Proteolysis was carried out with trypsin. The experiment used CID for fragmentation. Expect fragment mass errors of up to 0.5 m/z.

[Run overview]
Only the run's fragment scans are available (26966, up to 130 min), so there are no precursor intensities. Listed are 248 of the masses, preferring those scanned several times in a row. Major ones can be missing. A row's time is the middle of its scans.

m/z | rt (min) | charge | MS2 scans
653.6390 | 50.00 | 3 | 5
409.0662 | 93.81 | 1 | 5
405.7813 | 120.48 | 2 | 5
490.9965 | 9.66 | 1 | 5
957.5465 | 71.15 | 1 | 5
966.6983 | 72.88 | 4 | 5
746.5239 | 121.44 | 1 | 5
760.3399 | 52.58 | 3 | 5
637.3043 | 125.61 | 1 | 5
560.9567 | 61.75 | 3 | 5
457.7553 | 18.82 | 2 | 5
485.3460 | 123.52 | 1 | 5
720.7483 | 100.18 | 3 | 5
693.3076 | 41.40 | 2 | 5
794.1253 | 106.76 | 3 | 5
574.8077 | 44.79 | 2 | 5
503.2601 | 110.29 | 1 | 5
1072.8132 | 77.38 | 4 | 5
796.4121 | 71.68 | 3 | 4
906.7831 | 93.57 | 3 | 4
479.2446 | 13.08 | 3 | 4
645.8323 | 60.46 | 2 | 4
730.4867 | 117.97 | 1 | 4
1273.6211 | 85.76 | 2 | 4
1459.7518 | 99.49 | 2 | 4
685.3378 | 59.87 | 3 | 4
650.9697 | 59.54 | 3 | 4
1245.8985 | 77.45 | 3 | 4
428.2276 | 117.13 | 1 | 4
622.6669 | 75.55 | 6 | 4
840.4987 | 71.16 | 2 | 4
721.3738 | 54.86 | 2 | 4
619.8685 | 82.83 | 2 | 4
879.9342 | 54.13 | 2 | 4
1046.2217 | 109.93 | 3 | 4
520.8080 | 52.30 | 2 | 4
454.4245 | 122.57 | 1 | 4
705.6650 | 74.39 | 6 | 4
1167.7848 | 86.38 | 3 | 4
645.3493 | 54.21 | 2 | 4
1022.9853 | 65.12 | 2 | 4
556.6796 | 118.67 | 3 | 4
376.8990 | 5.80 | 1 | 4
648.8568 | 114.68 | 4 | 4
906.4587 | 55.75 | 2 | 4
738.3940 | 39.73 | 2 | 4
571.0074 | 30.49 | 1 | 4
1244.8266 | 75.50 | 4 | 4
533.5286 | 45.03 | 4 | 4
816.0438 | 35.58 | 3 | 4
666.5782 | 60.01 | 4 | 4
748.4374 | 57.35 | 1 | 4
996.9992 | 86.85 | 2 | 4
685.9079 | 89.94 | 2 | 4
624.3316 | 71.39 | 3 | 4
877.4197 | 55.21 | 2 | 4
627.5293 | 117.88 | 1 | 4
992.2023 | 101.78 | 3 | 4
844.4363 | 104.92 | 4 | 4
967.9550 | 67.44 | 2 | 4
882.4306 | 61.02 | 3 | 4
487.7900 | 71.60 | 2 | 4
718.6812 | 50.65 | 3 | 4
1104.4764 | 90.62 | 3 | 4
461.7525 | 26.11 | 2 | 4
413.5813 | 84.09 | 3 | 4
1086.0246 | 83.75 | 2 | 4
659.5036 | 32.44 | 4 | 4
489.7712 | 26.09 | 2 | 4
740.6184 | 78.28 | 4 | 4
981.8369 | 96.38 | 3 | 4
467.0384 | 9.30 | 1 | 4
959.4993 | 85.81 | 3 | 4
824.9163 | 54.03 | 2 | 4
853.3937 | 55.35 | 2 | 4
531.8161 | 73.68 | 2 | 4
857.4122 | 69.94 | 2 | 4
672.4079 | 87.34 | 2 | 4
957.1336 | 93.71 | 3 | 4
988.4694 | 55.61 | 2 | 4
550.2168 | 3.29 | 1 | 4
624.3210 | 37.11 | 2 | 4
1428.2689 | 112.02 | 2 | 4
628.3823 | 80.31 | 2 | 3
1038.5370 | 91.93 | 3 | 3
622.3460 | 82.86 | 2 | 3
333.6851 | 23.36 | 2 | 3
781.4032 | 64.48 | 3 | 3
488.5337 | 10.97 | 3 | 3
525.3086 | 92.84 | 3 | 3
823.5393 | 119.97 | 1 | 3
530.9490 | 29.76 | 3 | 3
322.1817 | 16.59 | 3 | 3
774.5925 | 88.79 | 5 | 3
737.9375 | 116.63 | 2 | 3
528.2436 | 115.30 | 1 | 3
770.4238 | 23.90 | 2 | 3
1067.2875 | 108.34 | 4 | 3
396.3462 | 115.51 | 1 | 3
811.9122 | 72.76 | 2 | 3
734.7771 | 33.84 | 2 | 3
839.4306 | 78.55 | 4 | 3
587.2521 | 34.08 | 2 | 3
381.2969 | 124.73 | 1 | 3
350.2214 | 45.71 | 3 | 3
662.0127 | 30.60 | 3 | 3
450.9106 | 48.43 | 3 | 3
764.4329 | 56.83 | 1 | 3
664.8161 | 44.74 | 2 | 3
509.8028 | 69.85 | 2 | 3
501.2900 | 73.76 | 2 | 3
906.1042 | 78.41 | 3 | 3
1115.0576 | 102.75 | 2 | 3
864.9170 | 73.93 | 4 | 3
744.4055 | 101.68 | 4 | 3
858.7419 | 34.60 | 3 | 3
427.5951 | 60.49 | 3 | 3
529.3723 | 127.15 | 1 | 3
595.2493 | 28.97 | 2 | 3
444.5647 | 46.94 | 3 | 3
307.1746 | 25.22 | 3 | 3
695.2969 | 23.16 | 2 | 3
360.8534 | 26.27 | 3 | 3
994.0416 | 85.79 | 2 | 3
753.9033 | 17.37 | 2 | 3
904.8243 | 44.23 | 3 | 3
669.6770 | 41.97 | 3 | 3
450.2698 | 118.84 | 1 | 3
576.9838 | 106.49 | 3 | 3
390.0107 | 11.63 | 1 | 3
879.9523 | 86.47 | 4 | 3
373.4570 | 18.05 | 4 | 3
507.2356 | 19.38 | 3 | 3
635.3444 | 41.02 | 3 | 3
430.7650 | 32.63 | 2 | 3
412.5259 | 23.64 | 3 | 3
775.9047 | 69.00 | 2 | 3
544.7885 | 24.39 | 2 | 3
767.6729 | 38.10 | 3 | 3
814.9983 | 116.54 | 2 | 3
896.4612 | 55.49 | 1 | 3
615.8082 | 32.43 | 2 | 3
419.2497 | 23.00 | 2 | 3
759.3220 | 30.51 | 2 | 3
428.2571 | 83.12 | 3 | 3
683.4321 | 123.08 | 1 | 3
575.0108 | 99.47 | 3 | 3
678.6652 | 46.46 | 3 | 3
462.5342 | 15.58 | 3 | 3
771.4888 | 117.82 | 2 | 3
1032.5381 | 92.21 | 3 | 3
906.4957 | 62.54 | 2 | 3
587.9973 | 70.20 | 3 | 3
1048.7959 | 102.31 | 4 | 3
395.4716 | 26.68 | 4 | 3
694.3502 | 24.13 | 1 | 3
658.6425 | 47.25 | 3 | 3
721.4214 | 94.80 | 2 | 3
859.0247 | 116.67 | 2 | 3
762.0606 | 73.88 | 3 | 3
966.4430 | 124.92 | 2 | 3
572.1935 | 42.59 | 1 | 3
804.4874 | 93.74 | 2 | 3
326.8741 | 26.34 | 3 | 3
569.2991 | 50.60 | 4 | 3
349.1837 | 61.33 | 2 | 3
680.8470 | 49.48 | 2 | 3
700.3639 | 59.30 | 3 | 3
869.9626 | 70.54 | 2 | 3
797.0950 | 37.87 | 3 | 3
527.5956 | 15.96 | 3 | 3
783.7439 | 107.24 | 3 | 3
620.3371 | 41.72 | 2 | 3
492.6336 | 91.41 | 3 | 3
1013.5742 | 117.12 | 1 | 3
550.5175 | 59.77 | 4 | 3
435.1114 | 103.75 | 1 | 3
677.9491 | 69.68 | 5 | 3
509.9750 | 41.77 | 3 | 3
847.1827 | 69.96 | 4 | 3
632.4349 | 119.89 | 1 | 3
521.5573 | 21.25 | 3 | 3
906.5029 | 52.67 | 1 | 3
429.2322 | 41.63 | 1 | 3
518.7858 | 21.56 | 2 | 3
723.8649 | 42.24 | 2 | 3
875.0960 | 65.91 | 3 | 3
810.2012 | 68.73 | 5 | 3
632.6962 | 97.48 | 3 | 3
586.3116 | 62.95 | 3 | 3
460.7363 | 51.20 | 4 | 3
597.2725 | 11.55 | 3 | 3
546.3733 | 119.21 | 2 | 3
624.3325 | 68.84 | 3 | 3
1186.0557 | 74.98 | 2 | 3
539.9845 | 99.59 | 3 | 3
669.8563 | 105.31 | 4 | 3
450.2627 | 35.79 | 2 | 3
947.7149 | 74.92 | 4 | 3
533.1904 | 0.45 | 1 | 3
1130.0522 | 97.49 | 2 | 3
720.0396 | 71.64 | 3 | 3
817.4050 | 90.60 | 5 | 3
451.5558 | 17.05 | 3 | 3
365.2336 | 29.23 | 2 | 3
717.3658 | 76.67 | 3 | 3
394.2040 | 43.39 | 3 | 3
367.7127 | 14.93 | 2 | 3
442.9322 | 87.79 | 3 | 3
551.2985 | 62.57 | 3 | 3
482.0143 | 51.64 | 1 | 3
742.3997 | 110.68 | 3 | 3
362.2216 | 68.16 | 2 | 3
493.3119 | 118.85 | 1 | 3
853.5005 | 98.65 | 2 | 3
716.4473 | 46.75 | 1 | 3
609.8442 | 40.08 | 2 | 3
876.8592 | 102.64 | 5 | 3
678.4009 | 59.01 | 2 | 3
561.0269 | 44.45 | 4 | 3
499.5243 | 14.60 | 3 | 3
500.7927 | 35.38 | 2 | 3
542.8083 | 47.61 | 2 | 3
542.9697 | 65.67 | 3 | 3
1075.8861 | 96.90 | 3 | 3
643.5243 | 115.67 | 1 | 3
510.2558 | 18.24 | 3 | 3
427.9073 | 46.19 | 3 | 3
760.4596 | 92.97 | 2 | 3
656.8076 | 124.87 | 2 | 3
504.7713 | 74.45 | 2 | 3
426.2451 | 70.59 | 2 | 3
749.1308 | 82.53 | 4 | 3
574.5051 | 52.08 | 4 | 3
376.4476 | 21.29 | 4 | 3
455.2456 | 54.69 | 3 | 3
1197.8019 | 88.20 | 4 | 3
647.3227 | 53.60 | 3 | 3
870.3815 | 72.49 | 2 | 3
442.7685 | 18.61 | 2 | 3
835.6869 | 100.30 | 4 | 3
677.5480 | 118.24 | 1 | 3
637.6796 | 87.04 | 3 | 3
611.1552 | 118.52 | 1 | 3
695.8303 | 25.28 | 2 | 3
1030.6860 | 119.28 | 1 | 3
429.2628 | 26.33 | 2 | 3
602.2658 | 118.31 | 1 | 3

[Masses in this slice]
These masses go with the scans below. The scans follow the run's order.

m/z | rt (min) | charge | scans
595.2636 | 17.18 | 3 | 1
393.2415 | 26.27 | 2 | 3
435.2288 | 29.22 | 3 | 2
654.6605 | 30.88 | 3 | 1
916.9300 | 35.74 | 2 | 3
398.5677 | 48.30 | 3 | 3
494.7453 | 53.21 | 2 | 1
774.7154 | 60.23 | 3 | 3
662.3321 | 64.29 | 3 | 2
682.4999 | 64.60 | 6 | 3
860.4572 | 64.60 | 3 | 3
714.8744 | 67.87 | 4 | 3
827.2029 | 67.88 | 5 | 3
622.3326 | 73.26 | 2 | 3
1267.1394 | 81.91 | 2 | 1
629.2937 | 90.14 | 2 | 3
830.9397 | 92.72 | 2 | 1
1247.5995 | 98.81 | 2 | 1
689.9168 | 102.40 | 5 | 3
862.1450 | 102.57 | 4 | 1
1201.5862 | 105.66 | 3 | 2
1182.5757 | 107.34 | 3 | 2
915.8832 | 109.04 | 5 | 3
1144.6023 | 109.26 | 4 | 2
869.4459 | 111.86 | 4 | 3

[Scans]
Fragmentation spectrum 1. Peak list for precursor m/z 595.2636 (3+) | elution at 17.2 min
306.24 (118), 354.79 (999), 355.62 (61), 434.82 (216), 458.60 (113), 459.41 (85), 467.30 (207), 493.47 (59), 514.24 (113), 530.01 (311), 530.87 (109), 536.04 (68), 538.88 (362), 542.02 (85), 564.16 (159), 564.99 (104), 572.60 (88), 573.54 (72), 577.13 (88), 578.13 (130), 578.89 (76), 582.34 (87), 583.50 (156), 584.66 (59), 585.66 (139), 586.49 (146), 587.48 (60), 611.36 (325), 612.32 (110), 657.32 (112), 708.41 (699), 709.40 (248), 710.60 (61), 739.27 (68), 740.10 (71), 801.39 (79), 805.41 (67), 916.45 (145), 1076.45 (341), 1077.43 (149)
Putative peptide: HVQEYGSDC(cam)PPPNQR - 99%
Identified fragments:
306.24 → y(5)++
354.79 → y(6)++
434.82 → y(7)++
458.60 → b(8)++
514.24 → y(4)
530.01 → b(9)-H2O++
536.04 → y(9)++
538.88 → b(9)++
564.16 → y(10)++
611.36 → y(5)
612.32 → y(5) isotope
657.32 → b(5)
708.41 → y(6)
709.40 → y(6) isotope
801.39 → b(7)
805.41 → b(14)++
916.45 → b(8)
1076.45 → b(9)
1077.43 → b(9) isotope

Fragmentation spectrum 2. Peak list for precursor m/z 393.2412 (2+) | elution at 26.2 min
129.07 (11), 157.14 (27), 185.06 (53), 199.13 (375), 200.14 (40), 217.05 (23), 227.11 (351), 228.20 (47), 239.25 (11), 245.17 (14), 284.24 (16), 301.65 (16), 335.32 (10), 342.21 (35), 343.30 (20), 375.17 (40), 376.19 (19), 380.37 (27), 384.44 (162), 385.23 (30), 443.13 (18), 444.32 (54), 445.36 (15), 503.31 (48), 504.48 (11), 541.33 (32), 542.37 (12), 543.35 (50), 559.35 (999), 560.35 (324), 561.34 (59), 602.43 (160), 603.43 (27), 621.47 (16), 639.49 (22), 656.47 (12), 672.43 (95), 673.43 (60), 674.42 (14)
Putative peptide: LLDTPVK - 99%
Identified fragments:
199.13 → a(2)
227.11 → b(2)
342.21 → b(3)
384.44 → precursor-H2O++
444.32 → y(4)
445.36 → y(4) isotope
541.33 → y(5)-H2O
559.35 → y(5)
560.35 → y(5) isotope
639.49 → b(6)
672.43 → y(6)

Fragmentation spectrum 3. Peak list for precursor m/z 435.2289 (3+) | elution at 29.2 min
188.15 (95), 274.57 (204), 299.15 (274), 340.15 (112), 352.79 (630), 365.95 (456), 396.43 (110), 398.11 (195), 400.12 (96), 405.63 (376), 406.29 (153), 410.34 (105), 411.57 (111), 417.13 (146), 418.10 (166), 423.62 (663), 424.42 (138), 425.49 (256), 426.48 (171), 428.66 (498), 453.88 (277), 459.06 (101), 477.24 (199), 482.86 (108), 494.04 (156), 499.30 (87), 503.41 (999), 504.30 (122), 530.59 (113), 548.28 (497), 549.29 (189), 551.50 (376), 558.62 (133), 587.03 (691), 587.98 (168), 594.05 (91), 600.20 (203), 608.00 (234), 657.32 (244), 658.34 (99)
Putative peptide: K(ac)QVSDGVAHIHA - 99%
Identified fragments:
299.15 → b(2)
340.15 → y(3)
352.79 → y(7)++
410.34 → y(8)++
453.88 → y(9)++
477.24 → y(4)
482.86 → b(9)++
503.41 → y(10)++
548.28 → y(5)
549.29 → y(5) isotope
600.20 → b(5)
608.00 → b(11)++
657.32 → b(6)
658.34 → b(6) isotope

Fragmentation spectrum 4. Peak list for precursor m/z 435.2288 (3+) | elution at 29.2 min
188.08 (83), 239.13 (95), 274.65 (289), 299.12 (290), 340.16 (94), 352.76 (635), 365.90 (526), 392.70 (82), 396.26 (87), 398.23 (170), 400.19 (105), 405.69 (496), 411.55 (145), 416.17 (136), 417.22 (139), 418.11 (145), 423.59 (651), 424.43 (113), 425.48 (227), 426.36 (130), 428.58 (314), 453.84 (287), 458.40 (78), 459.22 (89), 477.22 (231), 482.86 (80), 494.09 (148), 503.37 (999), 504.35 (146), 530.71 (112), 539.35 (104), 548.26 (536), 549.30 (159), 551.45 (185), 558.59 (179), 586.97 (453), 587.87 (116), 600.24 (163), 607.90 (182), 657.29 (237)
The same precursor as scan 3 and at about the same time. The peaks in common include scan 3's b(9)++, b(11)++, y(3), y(4), y(5), y(7)++, y(9)++ and y(10)++.
Putative peptide: K(ac)QVSDGVAHIHA - 99%
Identified fragments:
239.13 → y(4)++
274.65 → y(5)++
299.12 → b(2)
340.16 → y(3)
352.76 → y(7)++
398.23 → b(3)
453.84 → y(9)++
459.22 → y(4)-H2O
477.22 → y(4)
482.86 → b(9)++
503.37 → y(10)++
539.35 → b(10)++
548.26 → y(5)
549.30 → y(5) isotope
600.24 → b(5)
607.90 → b(11)++
657.29 → b(6)

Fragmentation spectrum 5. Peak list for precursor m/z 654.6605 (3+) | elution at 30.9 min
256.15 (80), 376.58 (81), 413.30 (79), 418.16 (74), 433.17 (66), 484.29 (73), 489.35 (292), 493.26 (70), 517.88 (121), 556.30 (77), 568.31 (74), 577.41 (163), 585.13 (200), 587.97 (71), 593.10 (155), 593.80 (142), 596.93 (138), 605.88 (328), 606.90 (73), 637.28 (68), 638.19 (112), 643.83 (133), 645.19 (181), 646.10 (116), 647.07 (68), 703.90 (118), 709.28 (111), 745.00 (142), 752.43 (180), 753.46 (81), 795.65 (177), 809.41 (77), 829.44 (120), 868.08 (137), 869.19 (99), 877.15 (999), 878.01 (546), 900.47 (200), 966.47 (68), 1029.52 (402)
Putative peptide: SGDRGETGPAGPAGPVGPVGAR - 65%
Identified fragments:
484.29 → b(11)-H2O++
489.35 → y(11)++
493.26 → b(11)++
517.88 → y(12)++
556.30 → y(6)
577.41 → b(13)++
585.13 → b(6)-NH3
596.93 → b(14)-H2O++
605.88 → b(14)++
637.28 → y(7)-H2O
703.90 → b(16)++
752.43 → y(8)
753.46 → y(8) isotope
809.41 → y(9)
829.44 → a(9)
900.47 → y(20)-H2O++ or a(10)

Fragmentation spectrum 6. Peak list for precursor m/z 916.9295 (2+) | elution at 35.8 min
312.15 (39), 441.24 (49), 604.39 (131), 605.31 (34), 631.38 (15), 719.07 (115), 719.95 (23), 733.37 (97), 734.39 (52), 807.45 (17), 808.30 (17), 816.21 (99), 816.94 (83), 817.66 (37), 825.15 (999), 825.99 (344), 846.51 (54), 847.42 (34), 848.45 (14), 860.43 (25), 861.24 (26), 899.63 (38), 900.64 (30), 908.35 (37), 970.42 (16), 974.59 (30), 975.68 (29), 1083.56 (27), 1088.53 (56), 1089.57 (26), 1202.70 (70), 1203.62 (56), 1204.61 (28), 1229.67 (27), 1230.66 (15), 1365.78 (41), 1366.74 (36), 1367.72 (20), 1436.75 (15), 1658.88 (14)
Putative peptide: LAPDAYNNQIEYEHR - 99%
Identified fragments:
312.15 → y(2)
441.24 → y(3)
604.39 → y(4)
605.31 → y(4) isotope
631.38 → b(6)
719.07 → y(11)++
733.37 → y(5)
734.39 → y(5) isotope
816.21 → y(13)-H2O++
825.15 → y(13)++
846.51 → y(6)
847.42 → y(6) isotope
860.43 → y(14)++
970.42 → b(9)-NH3
974.59 → y(7)
1083.56 → b(10)-NH3
1088.53 → y(8)
1089.57 → y(8) isotope
1202.70 → y(9)
1203.62 → y(9) isotope
1229.67 → b(11)
1230.66 → b(11) isotope
1365.78 → y(10)
1366.74 → y(10) isotope
1436.75 → y(11)
1658.88 → b(14)

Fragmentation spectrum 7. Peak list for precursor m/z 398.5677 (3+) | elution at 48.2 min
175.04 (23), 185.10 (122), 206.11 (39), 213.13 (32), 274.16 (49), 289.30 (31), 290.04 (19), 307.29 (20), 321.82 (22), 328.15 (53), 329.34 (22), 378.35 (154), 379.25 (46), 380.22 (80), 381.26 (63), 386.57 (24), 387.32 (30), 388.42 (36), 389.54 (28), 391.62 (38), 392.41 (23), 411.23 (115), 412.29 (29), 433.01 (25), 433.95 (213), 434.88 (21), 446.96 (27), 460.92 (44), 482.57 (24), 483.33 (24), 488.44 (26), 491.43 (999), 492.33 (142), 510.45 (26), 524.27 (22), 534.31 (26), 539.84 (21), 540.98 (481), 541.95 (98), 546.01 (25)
Putative peptide: LVDRWLHVR - 99%
Identified fragments:
175.04 → y(1)
185.10 → a(2)
213.13 → b(2)
274.16 → y(2)
328.15 → b(3)
411.23 → y(3)
412.29 → y(3) isotope
433.95 → y(6)++
491.43 → y(7)++
524.27 → y(4)
540.98 → y(8)++

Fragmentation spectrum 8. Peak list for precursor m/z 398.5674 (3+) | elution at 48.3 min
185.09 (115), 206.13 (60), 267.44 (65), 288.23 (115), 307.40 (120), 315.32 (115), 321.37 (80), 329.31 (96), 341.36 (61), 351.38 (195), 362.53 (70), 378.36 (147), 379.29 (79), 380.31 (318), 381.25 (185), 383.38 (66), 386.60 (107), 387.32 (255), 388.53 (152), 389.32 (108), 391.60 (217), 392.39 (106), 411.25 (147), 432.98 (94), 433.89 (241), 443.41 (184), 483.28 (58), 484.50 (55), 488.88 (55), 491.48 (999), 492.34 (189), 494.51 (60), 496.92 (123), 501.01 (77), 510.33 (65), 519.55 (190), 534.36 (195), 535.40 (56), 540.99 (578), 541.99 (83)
The same precursor as scan 7 and at about the same time. The peaks in common include scan 7's y(3), y(6)++, y(7)++ and y(8)++.
Putative peptide: LVDRWLHVR - 99%
Identified fragments:
185.09 → a(2)
206.13 → y(3)++
411.25 → y(3)
433.89 → y(6)++
491.48 → y(7)++
510.33 → b(8)++
540.99 → y(8)++

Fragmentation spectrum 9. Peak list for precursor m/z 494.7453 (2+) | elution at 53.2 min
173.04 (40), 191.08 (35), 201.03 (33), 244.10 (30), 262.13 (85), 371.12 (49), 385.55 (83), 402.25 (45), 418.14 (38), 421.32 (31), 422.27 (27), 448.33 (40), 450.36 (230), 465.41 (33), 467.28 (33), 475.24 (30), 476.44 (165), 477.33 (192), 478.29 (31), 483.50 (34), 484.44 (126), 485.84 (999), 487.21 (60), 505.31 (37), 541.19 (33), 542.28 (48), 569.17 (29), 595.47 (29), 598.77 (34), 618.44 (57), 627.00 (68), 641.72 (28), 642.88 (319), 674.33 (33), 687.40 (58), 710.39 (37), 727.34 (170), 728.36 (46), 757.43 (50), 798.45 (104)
Putative peptide: QGNALGWATA - 99%
Identified fragments:
191.08 → y(2)
262.13 → y(3)
371.12 → b(4)
448.33 → y(4)
467.28 → b(5)-NH3
484.44 → b(5)
485.84 → precursor-H2O++
487.21 → y(5)-H2O
505.31 → y(5)
541.19 → b(6)
618.44 → y(6)
710.39 → b(7)-NH3
727.34 → b(7)
728.36 → b(7) isotope
798.45 → b(8)

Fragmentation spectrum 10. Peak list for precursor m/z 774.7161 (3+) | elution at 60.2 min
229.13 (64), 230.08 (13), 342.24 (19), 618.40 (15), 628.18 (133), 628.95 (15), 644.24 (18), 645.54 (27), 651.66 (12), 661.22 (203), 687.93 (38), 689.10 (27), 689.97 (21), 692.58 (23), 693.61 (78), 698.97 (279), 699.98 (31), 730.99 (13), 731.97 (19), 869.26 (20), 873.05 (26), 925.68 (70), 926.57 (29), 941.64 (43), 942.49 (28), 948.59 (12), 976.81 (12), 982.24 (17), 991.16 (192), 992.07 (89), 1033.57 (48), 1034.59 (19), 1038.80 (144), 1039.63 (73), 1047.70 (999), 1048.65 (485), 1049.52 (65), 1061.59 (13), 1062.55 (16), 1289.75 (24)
Putative peptide: EDNREFGGKPEDEQLHVLPL - 90%
Identified fragments:
229.13 → y(2)
628.18 → b(16)+++
645.54 → y(11)++
661.22 → b(17)+++
687.93 → b(12)++
693.61 → y(18)+++
698.97 → b(18)+++
873.05 → b(15)++
941.64 → b(16)++
991.16 → b(17)++
1033.57 → b(9)
1034.59 → b(9) isotope
1038.80 → b(18)-H2O++
1047.70 → b(18)++
1289.75 → y(11)

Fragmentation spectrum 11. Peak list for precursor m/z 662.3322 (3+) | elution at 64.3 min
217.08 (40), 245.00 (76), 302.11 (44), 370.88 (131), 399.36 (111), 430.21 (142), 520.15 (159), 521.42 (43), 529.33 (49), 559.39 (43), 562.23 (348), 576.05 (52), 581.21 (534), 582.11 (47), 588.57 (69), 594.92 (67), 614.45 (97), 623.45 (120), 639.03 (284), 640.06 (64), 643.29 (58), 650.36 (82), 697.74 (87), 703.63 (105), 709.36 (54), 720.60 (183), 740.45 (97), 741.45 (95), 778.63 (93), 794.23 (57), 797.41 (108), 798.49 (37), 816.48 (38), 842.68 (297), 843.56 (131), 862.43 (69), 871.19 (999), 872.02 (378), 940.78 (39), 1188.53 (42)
Putative peptide: DEGPFYTHLGAGPNVAAIR - 99%
Identified fragments:
217.08 → a(2)
245.00 → b(2)
302.11 → b(3)
370.88 → y(7)++
399.36 → y(8)++
430.21 → y(4)
520.15 → y(11)++
529.33 → y(5)
559.39 → b(10)++
562.23 → y(16)+++
581.21 → y(17)+++
588.57 → y(12)++
594.92 → b(11)++
614.45 → b(12)-H2O++
623.45 → b(12)++
639.03 → y(13)++
643.29 → y(6)
709.36 → b(6)
720.60 → y(14)++
740.45 → y(7)
778.63 → b(15)++
794.23 → y(15)++
797.41 → y(8)
798.49 → y(8) isotope
842.68 → y(16)++
871.19 → y(17)++
1188.53 → b(11)

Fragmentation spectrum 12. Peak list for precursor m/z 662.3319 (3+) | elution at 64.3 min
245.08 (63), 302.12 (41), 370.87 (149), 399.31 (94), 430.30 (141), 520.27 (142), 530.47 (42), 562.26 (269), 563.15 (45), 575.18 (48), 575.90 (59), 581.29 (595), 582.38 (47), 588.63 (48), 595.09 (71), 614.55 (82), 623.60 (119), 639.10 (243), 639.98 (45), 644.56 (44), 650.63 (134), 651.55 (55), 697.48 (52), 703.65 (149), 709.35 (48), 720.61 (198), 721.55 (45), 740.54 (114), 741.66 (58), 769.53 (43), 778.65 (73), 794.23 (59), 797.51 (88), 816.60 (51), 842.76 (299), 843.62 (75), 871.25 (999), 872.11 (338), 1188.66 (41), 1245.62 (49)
The same precursor as scan 11 and at about the same time. Shared peaks include scan 11's y(12)++, y(13)++, y(14)++, y(15)++, y(16)++, y(16)+++, y(17)++ and y(17)+++.
Putative peptide: DEGPFYTHLGAGPNVAAIR - 99%
Identified fragments:
245.08 → b(2)
302.12 → b(3)
370.87 → y(7)++
399.31 → y(8)++ or b(4)
430.30 → y(4)
520.27 → y(11)++
562.26 → y(16)+++
581.29 → y(17)+++
588.63 → y(12)++
595.09 → b(11)++
614.55 → b(12)-H2O++
623.60 → b(12)++
639.10 → y(13)++
709.35 → b(6)
720.61 → y(14)++
740.54 → y(7)
741.66 → y(7) isotope
769.53 → b(15)-H2O++
778.65 → b(15)++
794.23 → y(15)++
797.51 → y(8)
842.76 → y(16)++
871.25 → y(17)++
1188.66 → b(11)
1245.62 → b(12)

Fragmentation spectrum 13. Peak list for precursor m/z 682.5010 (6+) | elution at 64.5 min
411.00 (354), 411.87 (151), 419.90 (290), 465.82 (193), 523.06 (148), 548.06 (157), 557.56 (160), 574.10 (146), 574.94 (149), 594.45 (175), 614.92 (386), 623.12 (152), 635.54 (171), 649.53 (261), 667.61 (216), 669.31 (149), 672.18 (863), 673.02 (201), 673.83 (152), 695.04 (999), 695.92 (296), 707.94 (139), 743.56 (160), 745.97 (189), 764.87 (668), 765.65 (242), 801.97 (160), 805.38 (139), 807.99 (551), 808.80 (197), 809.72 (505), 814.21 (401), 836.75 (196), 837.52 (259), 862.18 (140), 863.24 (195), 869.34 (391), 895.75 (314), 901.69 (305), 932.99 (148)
Putative peptide: KLGYTTGHIWAC(cam)PPSEGDDYIFHC(cam)HPPDQKIPKPK - 90%
Identified fragments:
419.90 → y(7)++
614.92 → b(11)++
695.04 → b(12)++
743.56 → b(13)++
745.97 → y(18)+++
764.87 → y(19)+++
807.99 → y(20)+++
869.34 → y(22)+++
901.69 → y(23)+++

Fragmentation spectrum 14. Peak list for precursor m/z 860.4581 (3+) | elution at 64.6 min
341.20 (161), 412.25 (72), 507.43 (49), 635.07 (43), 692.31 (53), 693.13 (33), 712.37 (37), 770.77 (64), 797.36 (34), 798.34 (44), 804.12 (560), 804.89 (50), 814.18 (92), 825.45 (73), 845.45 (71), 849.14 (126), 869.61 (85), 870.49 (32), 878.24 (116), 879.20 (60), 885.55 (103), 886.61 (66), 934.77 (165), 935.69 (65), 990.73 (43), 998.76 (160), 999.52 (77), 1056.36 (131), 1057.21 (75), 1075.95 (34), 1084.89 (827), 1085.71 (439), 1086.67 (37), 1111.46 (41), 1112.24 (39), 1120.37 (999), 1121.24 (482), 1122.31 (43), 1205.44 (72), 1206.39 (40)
Putative peptide: GLK(ac)AGDQIQSGVDAAIKPGNTLPMR - 85% / (ac)-GLKAGDQIQSGVDAAIKPGNTLPMR - 15%
The doubt is over which residue is modified.
Identified fragments (best match):
341.20 → b(3)
412.25 → b(4)
507.43 → y(9)++
635.07 → y(12)++
712.37 → b(7)
804.12 → y(23)+++
814.18 → y(16)++
825.45 → b(8)
878.24 → y(17)++
885.55 → y(8)
886.61 → y(8) isotope
934.77 → y(18)++
998.76 → y(19)++
1056.36 → y(20)++
1084.89 → y(21)++
1120.37 → y(22)++
1205.44 → y(23)++

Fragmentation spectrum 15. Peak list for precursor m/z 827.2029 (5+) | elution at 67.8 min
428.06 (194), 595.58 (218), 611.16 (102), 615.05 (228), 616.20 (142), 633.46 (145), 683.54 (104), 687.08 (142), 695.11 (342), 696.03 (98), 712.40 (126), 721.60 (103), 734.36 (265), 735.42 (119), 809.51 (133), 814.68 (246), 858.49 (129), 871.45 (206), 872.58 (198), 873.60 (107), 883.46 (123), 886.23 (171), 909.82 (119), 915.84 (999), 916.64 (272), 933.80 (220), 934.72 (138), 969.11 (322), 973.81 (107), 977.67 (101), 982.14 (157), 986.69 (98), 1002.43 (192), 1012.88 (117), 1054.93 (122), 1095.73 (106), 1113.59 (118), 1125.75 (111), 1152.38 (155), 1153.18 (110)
Putative peptide: KLGYTTGHIWAC(cam)PPSEGDDYIFHC(cam)HPPDQKIPK(ac)PK - 40% / KLGYTTGHIWAC(cam)PPSEGDDYIFHC(cam)HPPDQK(ac)IPKPK - 35% / KLGYTTGHIWAC(cam)PPSEGDDYIFHC(cam)HPPDQKIPKPK(ac) - 10% / K(ac)LGYTTGHIWAC(cam)PPSEGDDYIFHC(cam)HPPDQKIPKPK - 5%
The doubt is over which residue is modified.
Identified fragments (best match):
595.58 → y(10)++
615.05 → b(11)++
695.11 → b(12)++
721.60 → y(17)+++ or b(7)
858.49 → b(8)
886.23 → y(14)++
915.84 → y(23)+++
969.11 → y(24)+++

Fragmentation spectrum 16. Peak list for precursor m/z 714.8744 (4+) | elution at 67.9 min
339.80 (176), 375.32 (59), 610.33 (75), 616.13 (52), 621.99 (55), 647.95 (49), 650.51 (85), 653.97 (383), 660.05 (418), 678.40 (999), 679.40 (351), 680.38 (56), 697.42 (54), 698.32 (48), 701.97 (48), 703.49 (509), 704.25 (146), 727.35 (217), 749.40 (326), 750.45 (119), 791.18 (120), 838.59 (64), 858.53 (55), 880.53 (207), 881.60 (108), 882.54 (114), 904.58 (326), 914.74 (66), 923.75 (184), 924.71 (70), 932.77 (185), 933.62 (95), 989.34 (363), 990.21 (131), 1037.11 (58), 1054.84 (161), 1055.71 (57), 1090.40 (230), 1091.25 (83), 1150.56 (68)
Putative peptide: LIHARGTNLNKAM(ox)TLQEAEAFVGAER - 85%
Identified fragments:
339.80 → y(6)++
678.40 → y(6)
679.40 → y(6) isotope
701.97 → y(13)-H2O++
703.49 → y(19)+++ or b(19)+++
727.35 → b(20)+++
749.40 → y(7) or b(7)
1054.84 → y(19)++ or b(19)++
1090.40 → b(20)++ or b(10)

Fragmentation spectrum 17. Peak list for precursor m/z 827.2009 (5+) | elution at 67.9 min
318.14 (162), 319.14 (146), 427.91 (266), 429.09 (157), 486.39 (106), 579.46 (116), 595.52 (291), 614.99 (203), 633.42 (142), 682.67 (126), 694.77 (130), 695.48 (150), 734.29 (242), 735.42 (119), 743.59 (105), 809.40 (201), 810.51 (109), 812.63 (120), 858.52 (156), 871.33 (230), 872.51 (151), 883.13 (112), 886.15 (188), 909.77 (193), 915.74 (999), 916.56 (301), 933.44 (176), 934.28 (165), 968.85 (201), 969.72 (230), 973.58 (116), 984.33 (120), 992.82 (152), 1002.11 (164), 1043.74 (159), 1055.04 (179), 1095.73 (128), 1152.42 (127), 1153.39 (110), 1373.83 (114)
Putative peptide: KLGYTTGHIWAC(cam)PPSEGDDYIFHC(cam)HPPDQKIPK(ac)PK - 45% / KLGYTTGHIWAC(cam)PPSEGDDYIFHC(cam)HPPDQK(ac)IPKPK - 40%
The doubt is over which residue is modified.
Identified fragments (best match):
486.39 → b(9)++
579.46 → b(10)++
595.52 → y(10)++
614.99 → b(11)++
694.77 → b(12)++
743.59 → b(13)++
812.63 → y(13)++
858.52 → b(8)
883.13 → b(23)+++ or y(22)+++
886.15 → y(14)++
915.74 → y(23)+++
968.85 → y(24)+++
992.82 → y(25)+++
1043.74 → b(19)++

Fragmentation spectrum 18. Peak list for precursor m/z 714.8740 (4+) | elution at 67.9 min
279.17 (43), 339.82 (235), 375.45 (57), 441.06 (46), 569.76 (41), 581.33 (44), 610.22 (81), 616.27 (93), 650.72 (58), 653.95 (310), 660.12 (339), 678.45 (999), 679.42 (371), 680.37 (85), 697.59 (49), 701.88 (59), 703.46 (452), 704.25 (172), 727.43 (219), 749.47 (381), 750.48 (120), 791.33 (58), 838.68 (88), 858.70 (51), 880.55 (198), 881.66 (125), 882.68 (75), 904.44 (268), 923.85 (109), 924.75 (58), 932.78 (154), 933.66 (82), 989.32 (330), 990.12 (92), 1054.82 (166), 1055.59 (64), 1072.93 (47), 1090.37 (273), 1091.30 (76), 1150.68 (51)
Same precursor as scan 16 and at about the same time. The peaks in common include scan 16's b(20)+++, y(6) and y(6)++.
Putative peptide: LIHARGTNLNKAM(ox)TLQEAEAFVGAER - 85%
Identified fragments:
339.82 → y(6)++
610.22 → b(11)++
678.45 → y(6)
679.42 → y(6) isotope
701.88 → y(13)-H2O++
703.46 → y(19)+++ or b(19)+++
727.43 → b(20)+++
749.47 → y(7) or b(7)
1054.82 → b(19)++ or y(19)++
1090.37 → b(20)++

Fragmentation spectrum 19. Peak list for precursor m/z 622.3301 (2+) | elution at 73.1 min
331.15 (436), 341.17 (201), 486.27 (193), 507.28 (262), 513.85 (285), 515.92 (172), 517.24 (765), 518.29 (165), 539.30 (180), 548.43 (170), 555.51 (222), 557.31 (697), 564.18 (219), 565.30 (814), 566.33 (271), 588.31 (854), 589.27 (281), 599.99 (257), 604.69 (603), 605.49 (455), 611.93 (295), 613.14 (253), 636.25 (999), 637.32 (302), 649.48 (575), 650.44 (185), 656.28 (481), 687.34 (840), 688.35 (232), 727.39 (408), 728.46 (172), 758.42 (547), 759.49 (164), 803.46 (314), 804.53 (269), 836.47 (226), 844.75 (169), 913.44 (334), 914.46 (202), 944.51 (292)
Putative peptide: LGEWAVAWGVR - 99%
Identified fragments:
331.15 → y(3)
486.27 → b(4)
517.24 → y(4)
518.29 → y(4) isotope
539.30 → b(5)-H2O
557.31 → b(5)
588.31 → y(5)
589.27 → y(5) isotope
656.28 → b(6)
687.34 → y(6)
688.35 → y(6) isotope
727.39 → b(7)
728.46 → b(7) isotope
758.42 → y(7)
759.49 → y(7) isotope
913.44 → b(8)
914.46 → b(8) isotope
944.51 → y(8)

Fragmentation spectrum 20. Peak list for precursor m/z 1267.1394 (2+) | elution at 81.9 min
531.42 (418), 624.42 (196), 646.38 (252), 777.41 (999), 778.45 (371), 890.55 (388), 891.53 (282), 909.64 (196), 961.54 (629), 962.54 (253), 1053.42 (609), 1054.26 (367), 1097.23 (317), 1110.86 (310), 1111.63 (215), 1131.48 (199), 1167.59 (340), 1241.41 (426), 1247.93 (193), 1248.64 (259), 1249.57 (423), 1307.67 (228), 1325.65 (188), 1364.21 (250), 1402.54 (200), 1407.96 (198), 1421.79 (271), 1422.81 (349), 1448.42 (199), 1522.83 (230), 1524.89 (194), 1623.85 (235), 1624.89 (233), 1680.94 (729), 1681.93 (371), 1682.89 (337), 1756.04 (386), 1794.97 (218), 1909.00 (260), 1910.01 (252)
Putative peptide: GK(ac)IIGIDLGTTNSC(cam)VAIMDGTTPR selected as M+1 - 98%
Identified fragments:
531.42 → y(5)
624.42 → b(6)
646.38 → y(6)
777.41 → y(7)
778.45 → y(7) isotope
890.55 → y(8)
909.64 → b(9)
961.54 → y(9)
962.54 → y(9) isotope
1307.67 → y(12)
1421.79 → y(13)
1522.83 → y(14)
1623.85 → y(15)
1680.94 → y(16)
1681.93 → y(16) isotope
1756.04 → b(17)
1909.00 → y(18)
1910.01 → y(18) isotope

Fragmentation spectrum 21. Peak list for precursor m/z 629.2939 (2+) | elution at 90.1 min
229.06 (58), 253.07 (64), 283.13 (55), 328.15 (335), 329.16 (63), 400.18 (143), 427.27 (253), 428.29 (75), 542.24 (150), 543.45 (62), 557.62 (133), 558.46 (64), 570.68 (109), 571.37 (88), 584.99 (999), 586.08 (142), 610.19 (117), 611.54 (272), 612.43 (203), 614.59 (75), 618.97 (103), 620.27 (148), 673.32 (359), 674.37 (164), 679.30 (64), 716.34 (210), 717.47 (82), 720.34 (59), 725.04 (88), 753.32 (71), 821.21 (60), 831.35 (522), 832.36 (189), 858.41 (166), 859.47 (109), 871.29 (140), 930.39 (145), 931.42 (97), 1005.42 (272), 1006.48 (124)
Putative peptide: DLVVDMGQFYA - 99%
Identified fragments:
229.06 → b(2)
253.07 → y(2)
328.15 → b(3)
400.18 → y(3)
427.27 → b(4)
428.29 → b(4) isotope
542.24 → b(5)
620.27 → precursor-H2O++
673.32 → b(6)
674.37 → b(6) isotope
716.34 → y(6)
717.47 → y(6) isotope
831.35 → y(7)
832.36 → y(7) isotope
858.41 → b(8)
859.47 → b(8) isotope
930.39 → y(8)
931.42 → y(8) isotope
1005.42 → b(9)
1006.48 → b(9) isotope

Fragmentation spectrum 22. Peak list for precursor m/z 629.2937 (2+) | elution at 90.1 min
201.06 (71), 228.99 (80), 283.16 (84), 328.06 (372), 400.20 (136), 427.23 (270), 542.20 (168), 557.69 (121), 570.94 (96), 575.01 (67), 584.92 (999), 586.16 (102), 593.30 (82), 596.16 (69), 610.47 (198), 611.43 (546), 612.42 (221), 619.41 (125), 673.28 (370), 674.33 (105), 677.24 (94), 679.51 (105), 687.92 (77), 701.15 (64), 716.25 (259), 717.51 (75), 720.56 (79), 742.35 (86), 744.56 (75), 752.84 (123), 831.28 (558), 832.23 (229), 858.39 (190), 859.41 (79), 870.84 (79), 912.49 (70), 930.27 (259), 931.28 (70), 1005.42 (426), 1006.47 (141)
Same precursor as scan 21 and at about the same time. Recurring here: that scan's b(5), b(6), b(8), b(9), y(3), y(6), y(7) and y(8).
Putative peptide: DLVVDMGQFYA - 99%
Identified fragments:
201.06 → a(2)
228.99 → b(2)
328.06 → b(3)
400.20 → y(3)
427.23 → b(4)
542.20 → b(5)
673.28 → b(6)
674.33 → b(6) isotope
716.25 → y(6)
831.28 → y(7)
832.23 → y(7) isotope
858.39 → b(8)
859.41 → b(8) isotope
912.49 → y(8)-H2O
930.27 → y(8)
931.28 → y(8) isotope
1005.42 → b(9)
1006.47 → b(9) isotope

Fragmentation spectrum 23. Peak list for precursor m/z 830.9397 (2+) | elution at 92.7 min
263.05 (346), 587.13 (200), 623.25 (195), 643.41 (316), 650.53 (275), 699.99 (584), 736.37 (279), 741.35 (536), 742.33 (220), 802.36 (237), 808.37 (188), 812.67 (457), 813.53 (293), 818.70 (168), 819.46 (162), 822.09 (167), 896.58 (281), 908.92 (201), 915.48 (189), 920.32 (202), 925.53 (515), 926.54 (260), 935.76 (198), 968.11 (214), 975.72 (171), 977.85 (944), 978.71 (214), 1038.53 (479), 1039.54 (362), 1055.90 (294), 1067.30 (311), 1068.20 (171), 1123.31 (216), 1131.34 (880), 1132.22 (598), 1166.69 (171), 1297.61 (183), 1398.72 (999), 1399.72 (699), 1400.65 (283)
Putative peptide: LRGDEAVALLQMTPF - 99%
Identified fragments:
263.05 → y(2)
623.25 → y(5)
699.99 → b(13)++
736.37 → y(6)
741.35 → b(7)
742.33 → b(7) isotope
822.09 → precursor-H2O++
920.32 → y(8)
925.53 → b(9)
926.54 → b(9) isotope
1038.53 → b(10)
1039.54 → b(10) isotope
1166.69 → b(11)
1297.61 → b(12)
1398.72 → b(13)
1399.72 → b(13) isotope

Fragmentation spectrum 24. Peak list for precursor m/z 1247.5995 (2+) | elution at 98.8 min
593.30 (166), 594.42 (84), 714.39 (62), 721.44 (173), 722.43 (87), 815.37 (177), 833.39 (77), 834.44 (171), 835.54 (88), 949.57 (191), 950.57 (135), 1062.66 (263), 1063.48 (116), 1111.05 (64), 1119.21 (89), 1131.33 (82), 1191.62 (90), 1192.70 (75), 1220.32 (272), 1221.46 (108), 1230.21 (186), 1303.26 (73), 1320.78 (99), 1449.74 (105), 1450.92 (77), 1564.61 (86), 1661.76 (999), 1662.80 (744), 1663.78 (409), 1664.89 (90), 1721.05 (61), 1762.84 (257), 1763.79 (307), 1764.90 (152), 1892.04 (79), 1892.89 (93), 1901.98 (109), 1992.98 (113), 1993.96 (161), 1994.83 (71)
Putative peptide: WALMTETPDEEELDLQFLASR - 90%
Identified fragments:
593.30 → y(5)
594.42 → y(5) isotope
714.39 → b(6)-H2O
721.44 → y(6)
722.43 → y(6) isotope
815.37 → b(7)-H2O
833.39 → b(7)
834.44 → y(7)
835.54 → y(7) isotope
949.57 → y(8)
950.57 → y(8) isotope
1062.66 → y(9)
1063.48 → y(9) isotope
1119.21 → y(19)++
1191.62 → y(10)
1192.70 → y(10) isotope
1320.78 → y(11)
1449.74 → y(12)
1450.92 → y(12) isotope
1661.76 → y(14)
1662.80 → y(14) isotope
1762.84 → y(15)
1763.79 → y(15) isotope
1892.04 → y(16)
1892.89 → y(16) isotope
1901.98 → b(16)
1992.98 → y(17)
1993.96 → y(17) isotope

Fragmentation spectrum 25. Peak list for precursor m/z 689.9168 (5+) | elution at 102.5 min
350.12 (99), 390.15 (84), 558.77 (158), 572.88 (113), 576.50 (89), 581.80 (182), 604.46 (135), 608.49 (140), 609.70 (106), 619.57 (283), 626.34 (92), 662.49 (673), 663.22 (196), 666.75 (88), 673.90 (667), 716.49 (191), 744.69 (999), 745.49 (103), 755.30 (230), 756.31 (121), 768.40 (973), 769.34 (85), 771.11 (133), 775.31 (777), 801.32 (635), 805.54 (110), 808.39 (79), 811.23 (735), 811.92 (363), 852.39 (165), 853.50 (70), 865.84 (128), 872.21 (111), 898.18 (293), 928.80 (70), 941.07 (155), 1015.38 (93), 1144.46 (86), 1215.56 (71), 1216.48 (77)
Putative peptide: YWFEEPYEAFVELSDLYDKHIHDQSER - 90%
Identified fragments:
350.12 → b(2)
572.88 → b(8)++
581.80 → y(14)+++
608.49 → b(9)++ or b(4)-H2O
619.57 → y(15)+++
626.34 → b(4)
662.49 → y(16)+++
744.69 → y(18)+++
755.30 → b(5)
756.31 → b(5) isotope
768.40 → y(19)+++
771.11 → y(12)++ or y(6)
811.23 → y(20)+++
852.39 → b(6) or b(13)++
872.21 → y(14)++
928.80 → y(15)++
941.07 → y(23)+++
1015.38 → b(7)
1144.46 → b(8)
1215.56 → b(9)
1216.48 → y(20)++

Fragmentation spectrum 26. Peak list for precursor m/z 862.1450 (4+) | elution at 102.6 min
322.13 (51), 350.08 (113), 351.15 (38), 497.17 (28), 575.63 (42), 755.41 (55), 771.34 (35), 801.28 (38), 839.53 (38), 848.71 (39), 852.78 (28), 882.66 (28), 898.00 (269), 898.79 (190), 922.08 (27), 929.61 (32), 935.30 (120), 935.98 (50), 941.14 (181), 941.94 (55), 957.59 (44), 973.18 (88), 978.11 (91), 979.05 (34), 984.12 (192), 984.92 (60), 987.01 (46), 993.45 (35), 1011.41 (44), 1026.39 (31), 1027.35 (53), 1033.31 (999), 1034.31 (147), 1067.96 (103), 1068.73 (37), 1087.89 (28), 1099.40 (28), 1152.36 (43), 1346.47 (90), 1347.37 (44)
The same neutral mass as scan 25, in a different charge state and at about the same time. The peaks in common include that scan's b(2), b(5) and y(23)+++.
Putative peptide: YWFEEPYEAFVELSDLYDKHIHDQSER - 90%
Identified fragments:
322.13 → a(2)
350.08 → b(2)
351.15 → b(2) isotope
497.17 → b(3)
755.41 → b(5)
771.34 → y(6)
898.00 → y(22)+++
941.14 → y(23)+++
984.12 → y(24)+++ or y(16)-H2O++
1033.31 → y(25)+++
1346.47 → y(22)++

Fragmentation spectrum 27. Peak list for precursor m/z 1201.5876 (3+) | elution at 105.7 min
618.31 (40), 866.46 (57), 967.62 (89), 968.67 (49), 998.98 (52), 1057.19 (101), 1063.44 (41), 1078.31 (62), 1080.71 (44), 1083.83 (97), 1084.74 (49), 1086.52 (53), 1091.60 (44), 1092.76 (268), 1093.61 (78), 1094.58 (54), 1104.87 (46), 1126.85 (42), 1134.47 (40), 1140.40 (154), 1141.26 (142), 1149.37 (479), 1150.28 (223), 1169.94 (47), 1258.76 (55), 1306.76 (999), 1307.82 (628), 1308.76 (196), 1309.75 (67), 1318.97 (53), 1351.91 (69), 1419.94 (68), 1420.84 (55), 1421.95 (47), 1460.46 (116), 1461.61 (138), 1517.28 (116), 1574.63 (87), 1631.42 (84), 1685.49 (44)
Putative peptide: ATAVLDIGC(cam)GEGYYTHAFADALPEITTFGLDVSK - 90%
Identified fragments:
618.31 → y(6)
866.46 → y(8)
967.62 → y(9)
968.67 → y(9) isotope
1057.19 → b(20)++
1080.71 → y(10)
1083.83 → b(21)-H2O++
1092.76 → b(21)++
1140.40 → b(22)-H2O++ or y(21)-NH3++
1149.37 → b(22)++
1258.76 → y(23)++
1306.76 → y(12)
1307.82 → y(12) isotope
1318.97 → b(25)++
1351.91 → y(25)++
1460.46 → y(27)++
1574.63 → y(29)++
1685.49 → b(32)++

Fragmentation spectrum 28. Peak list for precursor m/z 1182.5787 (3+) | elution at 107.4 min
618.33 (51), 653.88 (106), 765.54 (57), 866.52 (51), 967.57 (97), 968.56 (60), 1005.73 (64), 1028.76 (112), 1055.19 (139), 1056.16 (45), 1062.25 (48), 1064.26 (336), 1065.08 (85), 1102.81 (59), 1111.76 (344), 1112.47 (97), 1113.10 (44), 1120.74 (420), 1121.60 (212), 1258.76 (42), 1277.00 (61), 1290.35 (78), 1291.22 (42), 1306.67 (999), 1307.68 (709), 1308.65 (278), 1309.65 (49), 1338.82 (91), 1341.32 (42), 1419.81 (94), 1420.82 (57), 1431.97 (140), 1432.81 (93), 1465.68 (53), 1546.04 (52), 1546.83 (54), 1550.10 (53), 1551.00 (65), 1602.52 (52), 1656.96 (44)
Compared with scan 27, the neutral mass is about 57.03 Da lighter. Recurring here: scan 27's y(6), y(8), y(9), y(12) and y(23)++. Shifted by that mass, divided by the ion's charge: scan 27's b(20)++ to 1028.76, b(21)++ to 1064.26, b(22)++ to 1120.74, b(25)++ to 1290.35, b(32)++ to 1656.96.
Putative peptide: ATAVLDIGCGEGYYTHAFADALPEITTFGLDVSK - 90%
Identified fragments:
618.33 → y(6)
653.88 → y(12)++
765.54 → y(7)
866.52 → y(8)
967.57 → y(9)
968.56 → y(9) isotope
1028.76 → b(20)++
1055.19 → b(21)-H2O++
1064.26 → b(21)++
1111.76 → b(22)-H2O++
1120.74 → b(22)++
1258.76 → y(23)++
1290.35 → b(25)++
1306.67 → y(12)
1307.68 → y(12) isotope
1419.81 → y(13)
1420.82 → y(13) isotope
1431.97 → y(27)++
1546.04 → y(29)++
1550.10 → b(30)++
1602.52 → y(30)++
1656.96 → b(32)++

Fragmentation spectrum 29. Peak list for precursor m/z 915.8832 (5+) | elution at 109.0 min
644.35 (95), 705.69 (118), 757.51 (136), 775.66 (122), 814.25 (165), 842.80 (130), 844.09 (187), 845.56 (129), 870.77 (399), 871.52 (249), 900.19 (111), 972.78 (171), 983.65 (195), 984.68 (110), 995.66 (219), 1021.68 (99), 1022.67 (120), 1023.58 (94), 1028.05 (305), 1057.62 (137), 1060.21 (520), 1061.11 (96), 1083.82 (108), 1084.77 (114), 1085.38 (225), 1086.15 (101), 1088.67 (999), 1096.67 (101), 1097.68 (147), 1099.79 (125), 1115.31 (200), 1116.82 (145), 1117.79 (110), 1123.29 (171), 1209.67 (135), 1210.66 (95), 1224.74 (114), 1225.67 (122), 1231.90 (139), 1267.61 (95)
Putative peptide: LLIEEEAAKLVNPEELKQDAIDAVEQHGIVFIDEIDKIC(cam)K - 90%
Identified fragments:
1057.62 → y(18)++
1115.31 → y(19)++
1209.67 → b(11)
1210.66 → b(11) isotope
1231.90 → b(22)++
1267.61 → b(34)+++ or b(23)++

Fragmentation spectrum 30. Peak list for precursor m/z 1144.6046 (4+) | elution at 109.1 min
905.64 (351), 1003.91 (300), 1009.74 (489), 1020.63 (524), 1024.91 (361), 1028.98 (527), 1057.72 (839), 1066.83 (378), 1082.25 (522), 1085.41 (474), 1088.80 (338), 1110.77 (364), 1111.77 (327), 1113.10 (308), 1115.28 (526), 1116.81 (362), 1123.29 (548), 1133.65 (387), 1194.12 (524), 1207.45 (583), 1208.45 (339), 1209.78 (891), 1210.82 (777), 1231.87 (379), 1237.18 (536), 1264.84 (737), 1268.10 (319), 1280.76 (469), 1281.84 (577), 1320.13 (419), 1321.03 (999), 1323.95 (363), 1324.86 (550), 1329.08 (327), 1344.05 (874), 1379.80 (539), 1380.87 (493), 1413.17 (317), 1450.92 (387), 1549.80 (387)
Putative peptide: LLIEEEAAKLVNPEELKQDAIDAVEQHGIVFIDEIDKIC(cam)K - 90%
Identified fragments:
905.64 → y(7)
1009.74 → y(26)+++ or b(27)+++
1020.63 → y(8)
1082.25 → b(19)++
1110.77 → b(10)
1133.65 → y(9)
1207.45 → y(21)++
1209.78 → b(11)
1210.82 → b(11) isotope
1231.87 → b(22)++
1264.84 → y(22)++
1280.76 → y(10)
1329.08 → y(23)++
1379.80 → y(11)
1380.87 → y(11) isotope
1549.80 → y(13)

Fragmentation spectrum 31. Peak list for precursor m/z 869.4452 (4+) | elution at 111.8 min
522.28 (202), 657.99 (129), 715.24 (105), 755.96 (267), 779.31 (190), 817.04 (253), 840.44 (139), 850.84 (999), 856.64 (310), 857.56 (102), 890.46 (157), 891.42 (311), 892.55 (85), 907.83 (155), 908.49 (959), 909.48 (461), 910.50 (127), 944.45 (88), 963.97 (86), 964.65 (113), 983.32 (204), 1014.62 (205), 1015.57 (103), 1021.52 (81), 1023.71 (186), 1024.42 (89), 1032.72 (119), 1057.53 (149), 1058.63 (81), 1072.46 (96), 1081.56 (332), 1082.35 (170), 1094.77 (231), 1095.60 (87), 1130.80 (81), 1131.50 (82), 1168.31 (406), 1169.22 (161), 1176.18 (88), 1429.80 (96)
Putative peptide: LIAGPAANSLPPIVDPDPLIPC(cam)DLMDGRDAFLT - 60%
Identified fragments:
755.96 → y(13)++
779.31 → y(7)
890.46 → b(10)-H2O
891.42 → b(10)-NH3
892.55 → b(10)-NH3 isotope
908.49 → b(10)
909.48 → b(10) isotope
983.32 → b(20)++
1014.62 → y(18)-H2O++
1023.71 → y(18)++
1130.80 → y(20)++
1429.80 → b(15)

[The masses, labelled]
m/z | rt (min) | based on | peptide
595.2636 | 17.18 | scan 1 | HVQEYGSDC(cam)PPPNQR
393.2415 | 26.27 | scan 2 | LLDTPVK
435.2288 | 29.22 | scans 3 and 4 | K(ac)QVSDGVAHIHA
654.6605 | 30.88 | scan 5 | SGDRGETGPAGPAGPVGPVGAR (uncertain)
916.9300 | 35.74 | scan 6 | LAPDAYNNQIEYEHR
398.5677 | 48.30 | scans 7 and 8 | LVDRWLHVR
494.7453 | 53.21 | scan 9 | QGNALGWATA
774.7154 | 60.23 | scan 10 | EDNREFGGKPEDEQLHVLPL
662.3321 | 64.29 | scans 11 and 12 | DEGPFYTHLGAGPNVAAIR
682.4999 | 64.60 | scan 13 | KLGYTTGHIWAC(cam)PPSEGDDYIFHC(cam)HPPDQKIPKPK
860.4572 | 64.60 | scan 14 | GLK(ac)AGDQIQSGVDAAIKPGNTLPMR (site uncertain)
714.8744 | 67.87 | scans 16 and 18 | LIHARGTNLNKAM(ox)TLQEAEAFVGAER
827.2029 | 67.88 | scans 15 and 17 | KLGYTTGHIWAC(cam)PPSEGDDYIFHC(cam)HPPDQKIPK(ac)PK (site uncertain)
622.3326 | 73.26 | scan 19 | LGEWAVAWGVR
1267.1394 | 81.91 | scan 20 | GK(ac)IIGIDLGTTNSC(cam)VAIMDGTTPR selected as M+1
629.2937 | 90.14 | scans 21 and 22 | DLVVDMGQFYA
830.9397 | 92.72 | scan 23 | LRGDEAVALLQMTPF
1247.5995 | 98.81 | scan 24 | WALMTETPDEEELDLQFLASR
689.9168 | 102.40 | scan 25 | YWFEEPYEAFVELSDLYDKHIHDQSER
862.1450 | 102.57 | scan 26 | YWFEEPYEAFVELSDLYDKHIHDQSER
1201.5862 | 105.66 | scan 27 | ATAVLDIGC(cam)GEGYYTHAFADALPEITTFGLDVSK
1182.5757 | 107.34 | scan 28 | ATAVLDIGCGEGYYTHAFADALPEITTFGLDVSK
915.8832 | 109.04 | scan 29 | LLIEEEAAKLVNPEELKQDAIDAVEQHGIVFIDEIDKIC(cam)K
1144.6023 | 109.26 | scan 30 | LLIEEEAAKLVNPEELKQDAIDAVEQHGIVFIDEIDKIC(cam)K
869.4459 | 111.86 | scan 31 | LIAGPAANSLPPIVDPDPLIPC(cam)DLMDGRDAFLT (uncertain)